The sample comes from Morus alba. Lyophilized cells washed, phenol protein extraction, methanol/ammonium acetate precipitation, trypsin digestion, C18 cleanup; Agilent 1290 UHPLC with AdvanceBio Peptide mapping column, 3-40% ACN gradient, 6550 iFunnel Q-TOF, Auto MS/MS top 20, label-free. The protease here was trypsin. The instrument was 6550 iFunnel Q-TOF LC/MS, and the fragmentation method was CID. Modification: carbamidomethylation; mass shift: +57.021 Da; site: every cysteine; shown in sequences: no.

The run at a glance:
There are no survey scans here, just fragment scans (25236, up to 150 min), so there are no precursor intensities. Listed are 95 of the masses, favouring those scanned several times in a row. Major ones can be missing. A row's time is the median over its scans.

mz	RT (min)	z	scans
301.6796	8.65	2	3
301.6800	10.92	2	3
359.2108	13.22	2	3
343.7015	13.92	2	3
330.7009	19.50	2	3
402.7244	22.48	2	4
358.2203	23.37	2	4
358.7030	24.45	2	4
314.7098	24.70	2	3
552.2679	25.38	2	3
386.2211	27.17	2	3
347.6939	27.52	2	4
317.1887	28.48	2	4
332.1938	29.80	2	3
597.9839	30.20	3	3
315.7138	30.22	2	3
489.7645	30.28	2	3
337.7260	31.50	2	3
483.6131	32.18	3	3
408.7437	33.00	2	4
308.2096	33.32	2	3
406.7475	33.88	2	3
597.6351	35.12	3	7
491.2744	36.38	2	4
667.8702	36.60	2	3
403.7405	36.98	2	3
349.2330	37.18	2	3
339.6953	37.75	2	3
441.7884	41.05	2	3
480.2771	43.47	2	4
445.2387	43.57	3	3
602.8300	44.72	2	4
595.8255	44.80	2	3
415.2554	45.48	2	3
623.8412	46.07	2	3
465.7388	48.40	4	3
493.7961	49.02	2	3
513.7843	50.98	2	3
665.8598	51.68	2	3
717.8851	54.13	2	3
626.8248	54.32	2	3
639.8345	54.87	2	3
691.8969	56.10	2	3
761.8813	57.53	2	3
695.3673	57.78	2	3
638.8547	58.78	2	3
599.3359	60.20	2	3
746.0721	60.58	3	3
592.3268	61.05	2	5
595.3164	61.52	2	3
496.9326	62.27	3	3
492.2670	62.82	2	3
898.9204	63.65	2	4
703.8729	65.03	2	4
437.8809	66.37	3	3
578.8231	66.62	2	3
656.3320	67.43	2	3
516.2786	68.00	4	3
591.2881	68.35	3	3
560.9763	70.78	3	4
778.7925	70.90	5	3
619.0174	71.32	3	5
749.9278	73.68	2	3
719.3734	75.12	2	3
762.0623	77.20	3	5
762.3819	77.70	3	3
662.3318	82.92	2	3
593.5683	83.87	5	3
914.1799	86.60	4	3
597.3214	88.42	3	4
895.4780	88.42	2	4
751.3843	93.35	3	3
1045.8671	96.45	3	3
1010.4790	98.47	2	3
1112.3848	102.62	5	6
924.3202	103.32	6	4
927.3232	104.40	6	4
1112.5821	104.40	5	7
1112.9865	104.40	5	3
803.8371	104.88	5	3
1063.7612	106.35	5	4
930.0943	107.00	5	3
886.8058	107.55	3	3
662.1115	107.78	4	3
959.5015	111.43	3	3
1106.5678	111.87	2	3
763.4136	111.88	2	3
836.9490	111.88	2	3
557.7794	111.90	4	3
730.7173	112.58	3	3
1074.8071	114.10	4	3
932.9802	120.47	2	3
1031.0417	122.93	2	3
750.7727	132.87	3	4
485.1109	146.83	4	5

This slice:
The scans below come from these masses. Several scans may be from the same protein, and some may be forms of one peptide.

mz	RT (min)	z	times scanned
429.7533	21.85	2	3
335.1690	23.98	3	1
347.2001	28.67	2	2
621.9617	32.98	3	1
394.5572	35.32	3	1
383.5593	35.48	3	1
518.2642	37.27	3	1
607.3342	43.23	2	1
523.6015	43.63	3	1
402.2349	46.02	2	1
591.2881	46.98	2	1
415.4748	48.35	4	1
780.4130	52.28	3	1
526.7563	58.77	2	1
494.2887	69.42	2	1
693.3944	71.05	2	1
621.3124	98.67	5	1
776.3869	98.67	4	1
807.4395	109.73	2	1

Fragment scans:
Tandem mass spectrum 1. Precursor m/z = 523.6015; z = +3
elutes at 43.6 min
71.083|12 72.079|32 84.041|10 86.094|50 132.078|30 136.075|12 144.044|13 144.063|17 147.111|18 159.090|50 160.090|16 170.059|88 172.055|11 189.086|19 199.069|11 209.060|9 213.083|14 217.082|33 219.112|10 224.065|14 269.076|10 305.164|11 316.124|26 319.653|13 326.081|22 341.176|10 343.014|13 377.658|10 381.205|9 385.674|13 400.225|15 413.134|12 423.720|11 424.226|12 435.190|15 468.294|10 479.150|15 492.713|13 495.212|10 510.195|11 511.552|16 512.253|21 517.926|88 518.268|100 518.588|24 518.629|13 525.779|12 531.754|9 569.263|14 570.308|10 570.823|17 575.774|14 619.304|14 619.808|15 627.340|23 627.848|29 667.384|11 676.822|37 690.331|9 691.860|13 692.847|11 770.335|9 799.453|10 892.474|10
Candidate: WENPKDPDEVLVK
ID confidence: 0.90
Interpreted peaks:
147.11 → y1 +K
799.45 → y7
400.23 → y7++
570.31 → y10++ +PKD
627.34 → y11++ +N
691.86 → y12++ +E
316.12 → b2 +WE
770.34 → b6
385.67 → b6++
413.13 → b3-NH3
510.20 → b4-NH3
319.65 → b5-NH3++
517.93 → precursor-NH3+++
341.18 → PKD internal
72.08 → imm V
86.09 → imm L/I
159.09 → imm W

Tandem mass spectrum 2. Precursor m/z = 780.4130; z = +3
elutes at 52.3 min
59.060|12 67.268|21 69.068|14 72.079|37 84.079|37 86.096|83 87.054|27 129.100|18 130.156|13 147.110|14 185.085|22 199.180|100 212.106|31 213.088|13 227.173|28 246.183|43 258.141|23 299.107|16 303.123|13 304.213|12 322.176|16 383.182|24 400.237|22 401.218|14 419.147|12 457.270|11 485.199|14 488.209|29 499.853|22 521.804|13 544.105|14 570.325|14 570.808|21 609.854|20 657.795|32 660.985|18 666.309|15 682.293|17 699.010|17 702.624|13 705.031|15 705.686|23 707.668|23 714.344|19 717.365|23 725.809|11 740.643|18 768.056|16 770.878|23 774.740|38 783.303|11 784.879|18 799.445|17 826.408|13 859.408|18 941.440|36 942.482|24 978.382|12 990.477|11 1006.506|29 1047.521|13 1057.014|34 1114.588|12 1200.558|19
Compared with scan 1, this peptide measures about 770.43 Da heavier. Shared peaks include scan 1's y1 and y7. Moved by the same mass, divided by the ion's charge: scan 1's b6++ to 770.88 (b13++ here).
Candidate: ILTEGEKWENPKDPDEVLVK
ID confidence: 0.90
Interpreted peaks:
147.11 → y1 +K
246.18 → y2 +V
799.45 → y7
400.24 → y7++
570.33 → y10++ +PKD
1006.51 → y17++
1057.01 → y18++ +T
227.17 → b2 +IL
457.27 → b4 +TE
770.88 → b13++
941.44 → b16++ +PDE
1047.52 → b18++ +VL
129.10 → y1-H2O
199.18 → a2
774.74 → precursor-NH3+++
72.08 → imm V
84.08 → imm K-NH3
86.10 → imm L/I
87.05 → imm N

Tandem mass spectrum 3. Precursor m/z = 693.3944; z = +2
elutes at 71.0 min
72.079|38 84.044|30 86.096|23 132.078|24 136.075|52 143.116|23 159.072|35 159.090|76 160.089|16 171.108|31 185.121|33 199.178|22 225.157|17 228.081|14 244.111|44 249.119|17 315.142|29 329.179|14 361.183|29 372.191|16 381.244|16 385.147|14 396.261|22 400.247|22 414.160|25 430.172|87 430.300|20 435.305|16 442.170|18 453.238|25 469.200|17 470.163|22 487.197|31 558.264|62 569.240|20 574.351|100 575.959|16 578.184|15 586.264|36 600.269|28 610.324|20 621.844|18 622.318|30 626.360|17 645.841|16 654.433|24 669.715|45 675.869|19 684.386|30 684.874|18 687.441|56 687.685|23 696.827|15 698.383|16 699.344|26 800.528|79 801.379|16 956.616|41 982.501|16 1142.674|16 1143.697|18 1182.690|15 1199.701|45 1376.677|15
Candidate: WGADGVIIGSAIVK
ID confidence: 0.99
Interpreted peaks:
430.30 → y4
574.35 → y6 +GS
687.44 → y7 +I
800.53 → y8 +I
956.62 → y10 +GV
1142.67 → y12 +AD
1199.70 → y13 +G
244.11 → b2 +WG
315.14 → b3 +A
430.17 → b4 +D
487.20 → b5 +G
586.26 → b6 +V
699.34 → b7 +I
1182.69 → y13-NH3
558.26 → a6
684.39 → precursor-H2O++
684.87 → precursor-NH3++
72.08 → imm V
86.10 → imm L/I
159.09 → imm W

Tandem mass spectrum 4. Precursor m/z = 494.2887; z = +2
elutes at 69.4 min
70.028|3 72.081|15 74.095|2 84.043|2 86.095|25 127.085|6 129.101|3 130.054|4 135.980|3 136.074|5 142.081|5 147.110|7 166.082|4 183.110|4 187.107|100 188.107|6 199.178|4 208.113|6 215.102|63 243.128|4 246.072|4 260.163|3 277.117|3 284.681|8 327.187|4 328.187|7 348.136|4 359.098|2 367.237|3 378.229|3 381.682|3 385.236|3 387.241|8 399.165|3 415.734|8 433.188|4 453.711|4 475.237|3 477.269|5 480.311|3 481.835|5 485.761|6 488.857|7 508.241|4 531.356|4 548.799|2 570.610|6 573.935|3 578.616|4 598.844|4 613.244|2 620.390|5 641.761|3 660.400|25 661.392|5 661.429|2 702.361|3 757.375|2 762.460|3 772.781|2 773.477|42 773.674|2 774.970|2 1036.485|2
Candidate: DVLESLLAK
ID confidence: 0.90
Interpreted peaks:
147.11 → y1 +K
531.36 → y5
660.40 → y6 +E
773.48 → y7 +L
387.24 → y7++
215.10 → b2 +DV
328.19 → b3 +L
129.10 → y1-H2O
187.11 → a2
72.08 → imm V
84.04 → imm E-H2O
86.10 → imm L/I

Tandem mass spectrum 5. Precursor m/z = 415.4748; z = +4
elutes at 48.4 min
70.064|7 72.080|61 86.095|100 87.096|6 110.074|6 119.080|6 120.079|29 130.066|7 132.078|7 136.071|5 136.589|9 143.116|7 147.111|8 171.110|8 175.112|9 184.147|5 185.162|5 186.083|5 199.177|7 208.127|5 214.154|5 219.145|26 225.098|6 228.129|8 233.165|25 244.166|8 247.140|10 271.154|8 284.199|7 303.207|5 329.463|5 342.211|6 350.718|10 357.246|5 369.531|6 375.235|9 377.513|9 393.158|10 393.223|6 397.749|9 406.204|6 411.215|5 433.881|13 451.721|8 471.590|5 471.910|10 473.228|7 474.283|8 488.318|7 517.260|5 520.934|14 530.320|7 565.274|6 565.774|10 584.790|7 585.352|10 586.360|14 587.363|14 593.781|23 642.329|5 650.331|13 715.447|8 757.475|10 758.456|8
Candidate: VFLLGPSHHYYTPK
ID confidence: 0.98
Interpreted peaks:
147.11 → y1 +K
244.17 → y2 +P
473.23 → y7++
565.27 → y9++ +PS
593.78 → y10++ +G
650.33 → y11++ +L
433.88 → y11+++
471.59 → y12+++ +L
247.14 → b2 +VF
530.32 → b5 +LLG
584.79 → y10-H2O++
342.21 → b3-H2O
219.15 → a2
411.22 → precursor-NH3++++
143.12 → LG-CO internal
171.11 → LG internal
225.10 → SH internal
70.06 → imm P
72.08 → imm V
86.10 → imm L/I
110.07 → imm H
120.08 → imm F

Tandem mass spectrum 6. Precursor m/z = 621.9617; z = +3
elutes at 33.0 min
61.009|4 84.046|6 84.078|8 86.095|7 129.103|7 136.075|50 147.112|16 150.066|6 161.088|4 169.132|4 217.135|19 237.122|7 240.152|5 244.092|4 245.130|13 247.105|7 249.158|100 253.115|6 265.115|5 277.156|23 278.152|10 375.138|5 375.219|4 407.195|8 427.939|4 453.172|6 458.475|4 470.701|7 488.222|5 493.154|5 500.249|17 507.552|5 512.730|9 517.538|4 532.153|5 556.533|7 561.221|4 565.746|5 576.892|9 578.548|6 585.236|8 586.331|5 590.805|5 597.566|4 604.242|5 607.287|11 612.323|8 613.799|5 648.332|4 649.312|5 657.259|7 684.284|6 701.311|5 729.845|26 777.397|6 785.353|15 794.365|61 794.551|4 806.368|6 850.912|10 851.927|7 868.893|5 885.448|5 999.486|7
Candidate: YIEYDTNFREEEKK
ID confidence: 0.90
Interpreted peaks:
147.11 → y1 +K
590.81 → y9++
729.85 → y11++ +YD
794.37 → y12++ +E
850.91 → y13++ +I
277.16 → b2 +YI
684.28 → b5 +EYD
129.10 → y1-H2O
785.35 → y12-H2O++
249.16 → a2
86.10 → imm L/I
136.08 → imm Y

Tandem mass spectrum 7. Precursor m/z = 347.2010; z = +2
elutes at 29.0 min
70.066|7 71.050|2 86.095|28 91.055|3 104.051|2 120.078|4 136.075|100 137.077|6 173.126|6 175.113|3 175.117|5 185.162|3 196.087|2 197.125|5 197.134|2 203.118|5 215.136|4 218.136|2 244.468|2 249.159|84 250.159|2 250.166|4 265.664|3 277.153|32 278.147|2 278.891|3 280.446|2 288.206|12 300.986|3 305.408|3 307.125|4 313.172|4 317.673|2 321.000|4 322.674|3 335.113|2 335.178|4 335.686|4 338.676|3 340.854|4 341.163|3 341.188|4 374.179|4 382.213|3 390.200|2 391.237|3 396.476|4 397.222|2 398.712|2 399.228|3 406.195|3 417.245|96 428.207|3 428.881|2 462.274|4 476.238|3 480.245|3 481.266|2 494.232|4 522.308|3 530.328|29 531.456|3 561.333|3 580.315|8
Candidate: not identified

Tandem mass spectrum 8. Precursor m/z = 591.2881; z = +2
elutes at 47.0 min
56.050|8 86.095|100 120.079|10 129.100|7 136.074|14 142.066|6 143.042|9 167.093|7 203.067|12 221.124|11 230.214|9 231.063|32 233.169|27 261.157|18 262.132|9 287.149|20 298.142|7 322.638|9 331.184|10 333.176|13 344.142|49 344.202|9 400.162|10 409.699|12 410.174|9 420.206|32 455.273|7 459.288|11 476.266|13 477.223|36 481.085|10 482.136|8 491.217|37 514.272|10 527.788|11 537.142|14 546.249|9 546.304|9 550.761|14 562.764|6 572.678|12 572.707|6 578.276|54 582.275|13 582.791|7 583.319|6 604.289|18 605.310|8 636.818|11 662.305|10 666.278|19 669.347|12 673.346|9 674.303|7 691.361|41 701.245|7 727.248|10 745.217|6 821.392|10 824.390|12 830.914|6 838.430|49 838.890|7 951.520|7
Candidate: DDLFLTGSADK
ID confidence: 0.99
Interpreted peaks:
333.18 → y3 +ADK
420.21 → y4 +S
477.22 → y5 +G
578.28 → y6 +T
691.36 → y7 +L
838.43 → y8 +F
951.52 → y9 +L
476.27 → y9++
231.06 → b2 +DD
344.14 → b3 +L
491.22 → b4 +F
604.29 → b5 +L
129.10 → y1-H2O
673.35 → y7-H2O
821.39 → y8-NH3
203.07 → a2
582.28 → precursor-H2O++
261.16 → LF internal
86.10 → imm L/I
120.08 → imm F

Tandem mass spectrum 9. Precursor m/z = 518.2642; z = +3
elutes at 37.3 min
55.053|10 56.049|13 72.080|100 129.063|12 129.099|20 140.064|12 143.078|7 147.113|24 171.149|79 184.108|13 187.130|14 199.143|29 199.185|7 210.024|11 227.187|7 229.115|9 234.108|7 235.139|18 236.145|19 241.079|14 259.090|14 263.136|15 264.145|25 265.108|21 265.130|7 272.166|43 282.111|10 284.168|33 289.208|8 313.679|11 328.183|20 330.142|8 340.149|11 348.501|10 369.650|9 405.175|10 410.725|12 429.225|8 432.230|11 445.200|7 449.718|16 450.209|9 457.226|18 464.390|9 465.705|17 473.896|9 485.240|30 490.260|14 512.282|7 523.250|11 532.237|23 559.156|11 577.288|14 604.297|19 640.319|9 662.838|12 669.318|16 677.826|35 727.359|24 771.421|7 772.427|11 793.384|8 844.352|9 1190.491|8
Candidate: VVEEVVEEQVEHK
ID confidence: 0.99
Interpreted peaks:
147.11 → y1 +K
284.17 → y2 +H
512.28 → y4 +VE
449.72 → y7++ +EEQ
677.83 → y11++
727.36 → y12++ +V
485.24 → y12+++
199.14 → b2 +VV
328.18 → b3 +E
457.23 → b4 +E
604.30 → y10-H2O++
669.32 → y11-NH3++
171.15 → a2
72.08 → imm V

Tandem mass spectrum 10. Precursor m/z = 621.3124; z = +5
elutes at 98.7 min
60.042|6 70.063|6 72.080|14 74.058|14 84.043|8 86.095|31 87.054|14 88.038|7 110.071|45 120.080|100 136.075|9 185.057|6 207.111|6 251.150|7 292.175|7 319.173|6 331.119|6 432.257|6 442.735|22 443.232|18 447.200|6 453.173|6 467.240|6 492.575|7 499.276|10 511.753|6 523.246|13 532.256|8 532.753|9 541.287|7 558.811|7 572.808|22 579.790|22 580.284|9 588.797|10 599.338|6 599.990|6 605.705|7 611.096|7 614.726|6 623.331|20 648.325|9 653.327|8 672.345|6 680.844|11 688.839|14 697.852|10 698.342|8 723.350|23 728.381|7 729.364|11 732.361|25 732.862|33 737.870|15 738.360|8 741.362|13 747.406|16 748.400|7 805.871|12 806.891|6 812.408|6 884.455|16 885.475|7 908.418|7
Candidate: EGEHVFGVAHIFASFNDTFIHVTDLSGR
ID confidence: 0.60
Could also be: EGEHVFGVAHIFASFNDTFLHVTDLSGR - 0.30
Interpreted peaks (best match):
319.17 → y3 +SGR
432.26 → y4 +L
648.33 → y6 +TD
747.41 → y7 +V
884.46 → y8 +H
442.74 → y8++
499.28 → y9++ +I
572.81 → y10++ +F
623.33 → y11++ +T
680.84 → y12++ +D
737.87 → y13++ +N
453.17 → b4
532.26 → b10++
588.80 → b11++ +I
697.85 → b13++ +FA
741.36 → b14++ +S
672.35 → y12-NH3++
729.36 → y13-NH3++
908.42 → b9-H2O
523.25 → b10-H2O++
579.79 → b11-H2O++
653.33 → b12-H2O++
688.84 → b13-H2O++
732.36 → b14-H2O++
251.15 → HI internal
72.08 → imm V
84.04 → imm E-H2O
86.10 → imm L/I
87.05 → imm N
110.07 → imm H
120.08 → imm F
532.75 → b10++ M+1
732.86 → b14-H2O++ M+1

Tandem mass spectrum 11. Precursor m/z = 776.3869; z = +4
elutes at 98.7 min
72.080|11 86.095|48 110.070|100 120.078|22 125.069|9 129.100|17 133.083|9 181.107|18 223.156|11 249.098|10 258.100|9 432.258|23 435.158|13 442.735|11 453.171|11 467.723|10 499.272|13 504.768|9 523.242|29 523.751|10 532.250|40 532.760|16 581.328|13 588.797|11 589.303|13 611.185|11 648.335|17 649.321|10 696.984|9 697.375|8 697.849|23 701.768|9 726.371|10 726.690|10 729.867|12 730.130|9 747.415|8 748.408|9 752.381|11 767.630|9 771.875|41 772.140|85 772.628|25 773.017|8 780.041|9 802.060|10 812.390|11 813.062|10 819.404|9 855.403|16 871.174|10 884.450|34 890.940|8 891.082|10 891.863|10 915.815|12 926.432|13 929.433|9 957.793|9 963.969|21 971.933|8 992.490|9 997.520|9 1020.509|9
Candidate: EGEHVFGVAHIFASFNDTFIHVTDLSGR
ID confidence: 0.60
Could also be: EGEHVFGVAHIFASFNDTFLHVTDLSGR - 0.30
Interpreted peaks (best match):
432.26 → y4
648.34 → y6 +TD
884.45 → y8 +HV
442.74 → y8++
499.27 → y9++ +I
963.97 → y17++
1020.51 → y18++ +I
726.37 → y19+++ +H
802.06 → y22+++ +GVA
729.87 → y26++++
453.17 → b4
855.40 → b8
926.43 → b9 +A
532.25 → b10++ +H
588.80 → b11++ +I
697.85 → b13++ +FA
929.43 → b17++
891.08 → b24+++
957.79 → b26+++ +LS
435.16 → b4-H2O
523.24 → b10-H2O++
771.88 → precursor-H2O++++
772.14 → precursor-NH3++++
72.08 → imm V
86.10 → imm L/I
110.07 → imm H
120.08 → imm F
589.30 → b11++ M+1

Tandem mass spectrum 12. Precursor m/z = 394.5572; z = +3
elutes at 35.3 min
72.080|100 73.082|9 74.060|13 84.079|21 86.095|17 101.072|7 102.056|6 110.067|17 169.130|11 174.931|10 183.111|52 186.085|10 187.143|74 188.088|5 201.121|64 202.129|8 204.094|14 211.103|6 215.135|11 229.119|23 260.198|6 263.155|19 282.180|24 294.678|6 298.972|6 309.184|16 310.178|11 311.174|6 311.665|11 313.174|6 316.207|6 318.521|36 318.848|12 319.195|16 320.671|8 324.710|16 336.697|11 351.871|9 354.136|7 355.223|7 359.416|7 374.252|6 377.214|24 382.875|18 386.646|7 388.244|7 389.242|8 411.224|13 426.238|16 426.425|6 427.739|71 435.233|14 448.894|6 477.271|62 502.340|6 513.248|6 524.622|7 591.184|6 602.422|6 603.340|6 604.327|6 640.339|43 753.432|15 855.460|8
Candidate: EVVTIDVHAAK
ID confidence: 0.98
Interpreted peaks:
74.06 → y1++ +K
426.24 → y4 +HAA
263.16 → y5++ +V
640.34 → y6 +D
320.67 → y6++
753.43 → y7 +I
377.21 → y7++
427.74 → y8++ +T
477.27 → y9++ +V
229.12 → b2 +EV
311.67 → y6-H2O++
211.10 → b2-H2O
310.18 → b3-H2O
411.22 → b4-H2O
102.06 → a1
201.12 → a2
72.08 → imm V
86.10 → imm L/I
73.08 → imm V M+1

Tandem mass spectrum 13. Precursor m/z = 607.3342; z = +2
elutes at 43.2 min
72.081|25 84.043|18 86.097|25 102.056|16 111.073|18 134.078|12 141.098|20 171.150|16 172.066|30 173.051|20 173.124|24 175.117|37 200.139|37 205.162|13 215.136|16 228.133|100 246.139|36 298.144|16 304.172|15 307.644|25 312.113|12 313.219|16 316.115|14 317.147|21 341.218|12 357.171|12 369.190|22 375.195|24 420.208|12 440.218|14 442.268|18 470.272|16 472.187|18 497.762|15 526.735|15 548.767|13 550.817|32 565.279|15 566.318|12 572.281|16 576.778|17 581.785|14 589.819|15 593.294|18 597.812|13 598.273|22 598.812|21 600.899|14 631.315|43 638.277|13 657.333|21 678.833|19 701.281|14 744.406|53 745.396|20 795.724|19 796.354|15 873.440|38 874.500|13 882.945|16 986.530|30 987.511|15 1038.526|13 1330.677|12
Candidate: LNLEIQQAER
ID confidence: 0.99
Interpreted peaks:
175.12 → y1 +R
375.20 → y3 +AE
631.32 → y5 +QQ
744.41 → y6 +I
873.44 → y7 +E
986.53 → y8 +L
228.13 → b2 +LN
341.22 → b3 +L
307.64 → y5-NH3++
566.32 → b5-NH3
200.14 → a2
313.22 → a3
598.81 → precursor-NH3++
84.04 → imm E-H2O
86.10 → imm L/I
102.06 → imm E

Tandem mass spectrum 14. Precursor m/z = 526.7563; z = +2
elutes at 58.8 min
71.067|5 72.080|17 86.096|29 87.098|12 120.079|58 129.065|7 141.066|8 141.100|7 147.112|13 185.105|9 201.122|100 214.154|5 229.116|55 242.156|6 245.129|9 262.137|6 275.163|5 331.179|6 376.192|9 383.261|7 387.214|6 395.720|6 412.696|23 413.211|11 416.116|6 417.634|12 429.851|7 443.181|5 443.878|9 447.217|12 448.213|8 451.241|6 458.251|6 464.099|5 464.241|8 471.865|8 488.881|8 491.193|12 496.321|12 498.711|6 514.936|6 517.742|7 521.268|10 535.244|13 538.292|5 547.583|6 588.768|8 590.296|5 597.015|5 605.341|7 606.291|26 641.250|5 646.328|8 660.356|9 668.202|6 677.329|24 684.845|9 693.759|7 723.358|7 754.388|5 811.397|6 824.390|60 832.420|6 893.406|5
Candidate: DLFAASWDK
ID confidence: 0.99
Interpreted peaks:
147.11 → y1 +K
262.14 → y2 +D
448.21 → y3 +W
535.24 → y4 +S
606.29 → y5 +A
677.33 → y6 +A
824.39 → y7 +F
412.70 → y7++
229.12 → b2 +DL
376.19 → b3 +F
447.22 → b4 +A
201.12 → a2
517.74 → precursor-H2O++
86.10 → imm L/I
120.08 → imm F

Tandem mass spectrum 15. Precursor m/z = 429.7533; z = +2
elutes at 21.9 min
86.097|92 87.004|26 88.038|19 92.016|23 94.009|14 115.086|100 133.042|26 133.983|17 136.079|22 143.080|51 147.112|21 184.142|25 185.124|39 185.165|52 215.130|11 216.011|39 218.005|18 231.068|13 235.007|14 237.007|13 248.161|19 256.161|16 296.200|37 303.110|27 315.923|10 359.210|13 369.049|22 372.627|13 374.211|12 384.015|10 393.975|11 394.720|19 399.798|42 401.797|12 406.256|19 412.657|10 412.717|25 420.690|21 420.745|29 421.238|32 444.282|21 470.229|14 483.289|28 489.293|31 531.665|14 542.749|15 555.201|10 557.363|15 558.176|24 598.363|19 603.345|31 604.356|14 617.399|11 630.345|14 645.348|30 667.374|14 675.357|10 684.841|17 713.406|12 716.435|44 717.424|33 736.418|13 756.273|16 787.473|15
Candidate: AAINQLTK
ID confidence: 0.90
Interpreted peaks:
147.11 → y1 +K
248.16 → y2 +T
603.35 → y5 +NQL
716.44 → y6 +I
787.47 → y7 +A
143.08 → b2 +AA
256.16 → b3 +I
115.09 → a2
420.75 → precursor-H2O++
421.24 → precursor-NH3++
86.10 → imm L/I

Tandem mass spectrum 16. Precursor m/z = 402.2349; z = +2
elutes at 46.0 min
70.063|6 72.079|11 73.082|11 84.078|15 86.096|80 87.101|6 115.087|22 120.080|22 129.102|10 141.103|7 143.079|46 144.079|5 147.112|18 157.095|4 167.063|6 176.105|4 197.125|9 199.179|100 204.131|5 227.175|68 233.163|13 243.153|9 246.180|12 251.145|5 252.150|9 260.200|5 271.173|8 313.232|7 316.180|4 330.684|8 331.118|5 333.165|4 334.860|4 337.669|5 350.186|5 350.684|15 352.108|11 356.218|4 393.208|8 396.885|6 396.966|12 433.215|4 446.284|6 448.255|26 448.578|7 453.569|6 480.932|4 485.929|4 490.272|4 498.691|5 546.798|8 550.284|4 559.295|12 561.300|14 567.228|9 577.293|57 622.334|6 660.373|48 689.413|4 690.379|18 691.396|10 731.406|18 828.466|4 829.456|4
Candidate: LLEPFGK
ID confidence: 0.98
Interpreted peaks:
147.11 → y1 +K
204.13 → y2 +G
448.26 → y4 +PF
577.29 → y5 +E
690.38 → y6 +L
227.18 → b2 +LL
356.22 → b3 +E
129.10 → y1-H2O
559.30 → y5-H2O
199.18 → a2
70.06 → imm P
86.10 → imm L/I
120.08 → imm F
87.10 → imm L/I M+1

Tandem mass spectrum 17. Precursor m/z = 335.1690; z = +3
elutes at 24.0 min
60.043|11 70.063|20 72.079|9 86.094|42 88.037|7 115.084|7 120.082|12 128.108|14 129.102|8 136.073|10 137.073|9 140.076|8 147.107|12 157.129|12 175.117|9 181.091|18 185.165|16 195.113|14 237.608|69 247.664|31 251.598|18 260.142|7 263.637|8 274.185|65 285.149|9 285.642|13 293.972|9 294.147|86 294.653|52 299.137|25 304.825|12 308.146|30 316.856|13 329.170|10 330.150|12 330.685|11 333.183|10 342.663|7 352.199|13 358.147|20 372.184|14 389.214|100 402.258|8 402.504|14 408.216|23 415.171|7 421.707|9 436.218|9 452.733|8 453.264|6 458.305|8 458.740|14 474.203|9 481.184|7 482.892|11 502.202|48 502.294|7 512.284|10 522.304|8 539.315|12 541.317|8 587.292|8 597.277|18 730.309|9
Candidate: SGHGYLDVR
ID confidence: 0.99
Interpreted peaks:
175.12 → y1 +R
274.19 → y2 +V
389.21 → y3 +D
195.11 → y3++
502.29 → y4 +L
333.18 → y5++ +Y
458.74 → y8++ +GHG
502.20 → b5
308.15 → b6++ +L
730.31 → b7 +D
372.18 → y3-NH3
421.71 → y7-NH3++
597.28 → b6-H2O
299.14 → b6-H2O++
329.17 → precursor-H2O+++
358.15 → HGY internal
415.17 → GHGY internal
72.08 → imm V
86.09 → imm L/I
136.07 → imm Y

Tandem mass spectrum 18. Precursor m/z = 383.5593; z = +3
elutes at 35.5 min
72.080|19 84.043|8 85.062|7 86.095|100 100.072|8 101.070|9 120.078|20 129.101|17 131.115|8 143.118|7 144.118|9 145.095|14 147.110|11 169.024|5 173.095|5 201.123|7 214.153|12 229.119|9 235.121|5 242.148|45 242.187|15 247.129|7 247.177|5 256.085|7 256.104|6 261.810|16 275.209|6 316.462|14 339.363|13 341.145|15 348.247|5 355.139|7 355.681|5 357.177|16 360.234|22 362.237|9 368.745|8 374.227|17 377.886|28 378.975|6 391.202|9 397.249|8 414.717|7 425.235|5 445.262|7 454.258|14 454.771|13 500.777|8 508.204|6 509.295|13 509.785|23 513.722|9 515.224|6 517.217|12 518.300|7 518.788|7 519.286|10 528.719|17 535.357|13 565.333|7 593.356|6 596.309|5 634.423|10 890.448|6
Candidate: LQDGTVFLKK
ID confidence: 0.99
Interpreted peaks:
147.11 → y1 +K
275.21 → y2 +K
535.36 → y4 +FL
634.42 → y5 +V
454.26 → y8++ +DGT
518.30 → y9++ +Q
242.15 → b2 +LQ
357.18 → b3 +D
129.10 → y1-H2O
445.26 → y8-H2O++
509.30 → y9-H2O++
509.79 → y9-NH3++
596.31 → b6-H2O
214.15 → a2
377.89 → precursor-NH3+++
201.12 → TV internal
72.08 → imm V
84.04 → imm Q-NH3
86.10 → imm L/I
101.07 → imm Q
120.08 → imm F

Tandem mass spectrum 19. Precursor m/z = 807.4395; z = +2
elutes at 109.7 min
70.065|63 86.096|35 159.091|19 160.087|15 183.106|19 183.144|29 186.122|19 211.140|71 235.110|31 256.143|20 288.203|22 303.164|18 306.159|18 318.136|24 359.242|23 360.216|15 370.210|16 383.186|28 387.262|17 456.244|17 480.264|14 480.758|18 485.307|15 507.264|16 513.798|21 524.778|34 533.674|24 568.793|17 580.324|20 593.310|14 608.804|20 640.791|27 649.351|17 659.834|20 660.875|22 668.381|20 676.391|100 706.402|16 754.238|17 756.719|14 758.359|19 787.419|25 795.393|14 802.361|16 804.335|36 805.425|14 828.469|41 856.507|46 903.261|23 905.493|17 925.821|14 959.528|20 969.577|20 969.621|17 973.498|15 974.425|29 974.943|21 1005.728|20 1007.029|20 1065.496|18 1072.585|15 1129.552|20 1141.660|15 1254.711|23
Candidate: DFPLGDLPMLQVLR
ID confidence: 0.90
Interpreted peaks:
288.20 → y2 +LR
856.51 → y7
969.58 → y8 +L
485.31 → y8++
1141.66 → y10 +GD
1254.71 → y11 +L
676.39 → y12++ +P
758.36 → b7
235.11 → a2
70.07 → imm P
86.10 → imm L/I

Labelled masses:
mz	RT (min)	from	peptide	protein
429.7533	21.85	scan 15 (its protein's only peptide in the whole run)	AAINQLTK	Tropinone reductase-like protein (W9RQP9) (rests on one peptide)
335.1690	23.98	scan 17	SGHGYLDVR	Rhodanese domain-containing protein (W9SMZ2)
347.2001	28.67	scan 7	unknown	-
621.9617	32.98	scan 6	YIEYDTNFREEEKK	peptidylprolyl isomerase (W9RDP0)
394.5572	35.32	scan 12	EVVTIDVHAAK	Rhodanese domain-containing protein (W9SMZ2)
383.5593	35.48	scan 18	LQDGTVFLKK	peptidylprolyl isomerase (W9RDP0)
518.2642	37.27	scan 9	VVEEVVEEQVEHK	Uncharacterized RNA-binding protein (W9S003)
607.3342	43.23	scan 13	LNLEIQQAER	Chaperone protein (W9R4N2)
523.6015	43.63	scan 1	WENPKDPDEVLVK	peptidylprolyl isomerase (W9RDP0)
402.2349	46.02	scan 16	LLEPFGK	Uncharacterized RNA-binding protein (W9S003)
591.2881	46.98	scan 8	DDLFLTGSADK	Pre-mRNA-processing factor 19 (W9QQ07)
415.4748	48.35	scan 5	VFLLGPSHHYYTPK	Protein MEMO1 (W9RJB8)
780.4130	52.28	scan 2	ILTEGEKWENPKDPDEVLVK	peptidylprolyl isomerase (W9RDP0)
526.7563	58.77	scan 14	DLFAASWDK	Succinate dehydrogenase subunit 5 (W9QQ76)
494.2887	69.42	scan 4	DVLESLLAK	Cystathionine beta-lyase, chloroplastic (W9RN09)
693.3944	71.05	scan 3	WGADGVIIGSAIVK	Indole-3-glycerol phosphate lyase (W9QCL1)
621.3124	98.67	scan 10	EGEHVFGVAHIFASFNDTFIHVTDLSGR (I or L uncertain)	40S ribosomal protein S14-3 (W9S6T6)
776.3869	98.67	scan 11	EGEHVFGVAHIFASFNDTFIHVTDLSGR (I or L uncertain)	40S ribosomal protein S14-3 (W9S6T6)
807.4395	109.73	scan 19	DFPLGDLPMLQVLR	Imidazole glycerol phosphate synthase hisHF (W9R2X5)

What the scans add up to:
- Scans 1, 2, 6 and 18: 4 peptides of peptidylprolyl isomerase (L484_015821, W9RDP0, Morus notabilis). These scans cover residues 161-180, 301-310 and 410-423 of its 547 residues.
- Scans 9 and 16: 2 peptides of Uncharacterized RNA-binding protein (L484_008334, W9S003, Morus notabilis). These scans cover residues 26-38 and 118-124 of its 483 residues.
- Scans 12 and 17: 2 peptides of Rhodanese domain-containing protein (L484_026666, W9SMZ2, Morus notabilis). These scans cover residues 24-34 and 39-47 of its 144 residues.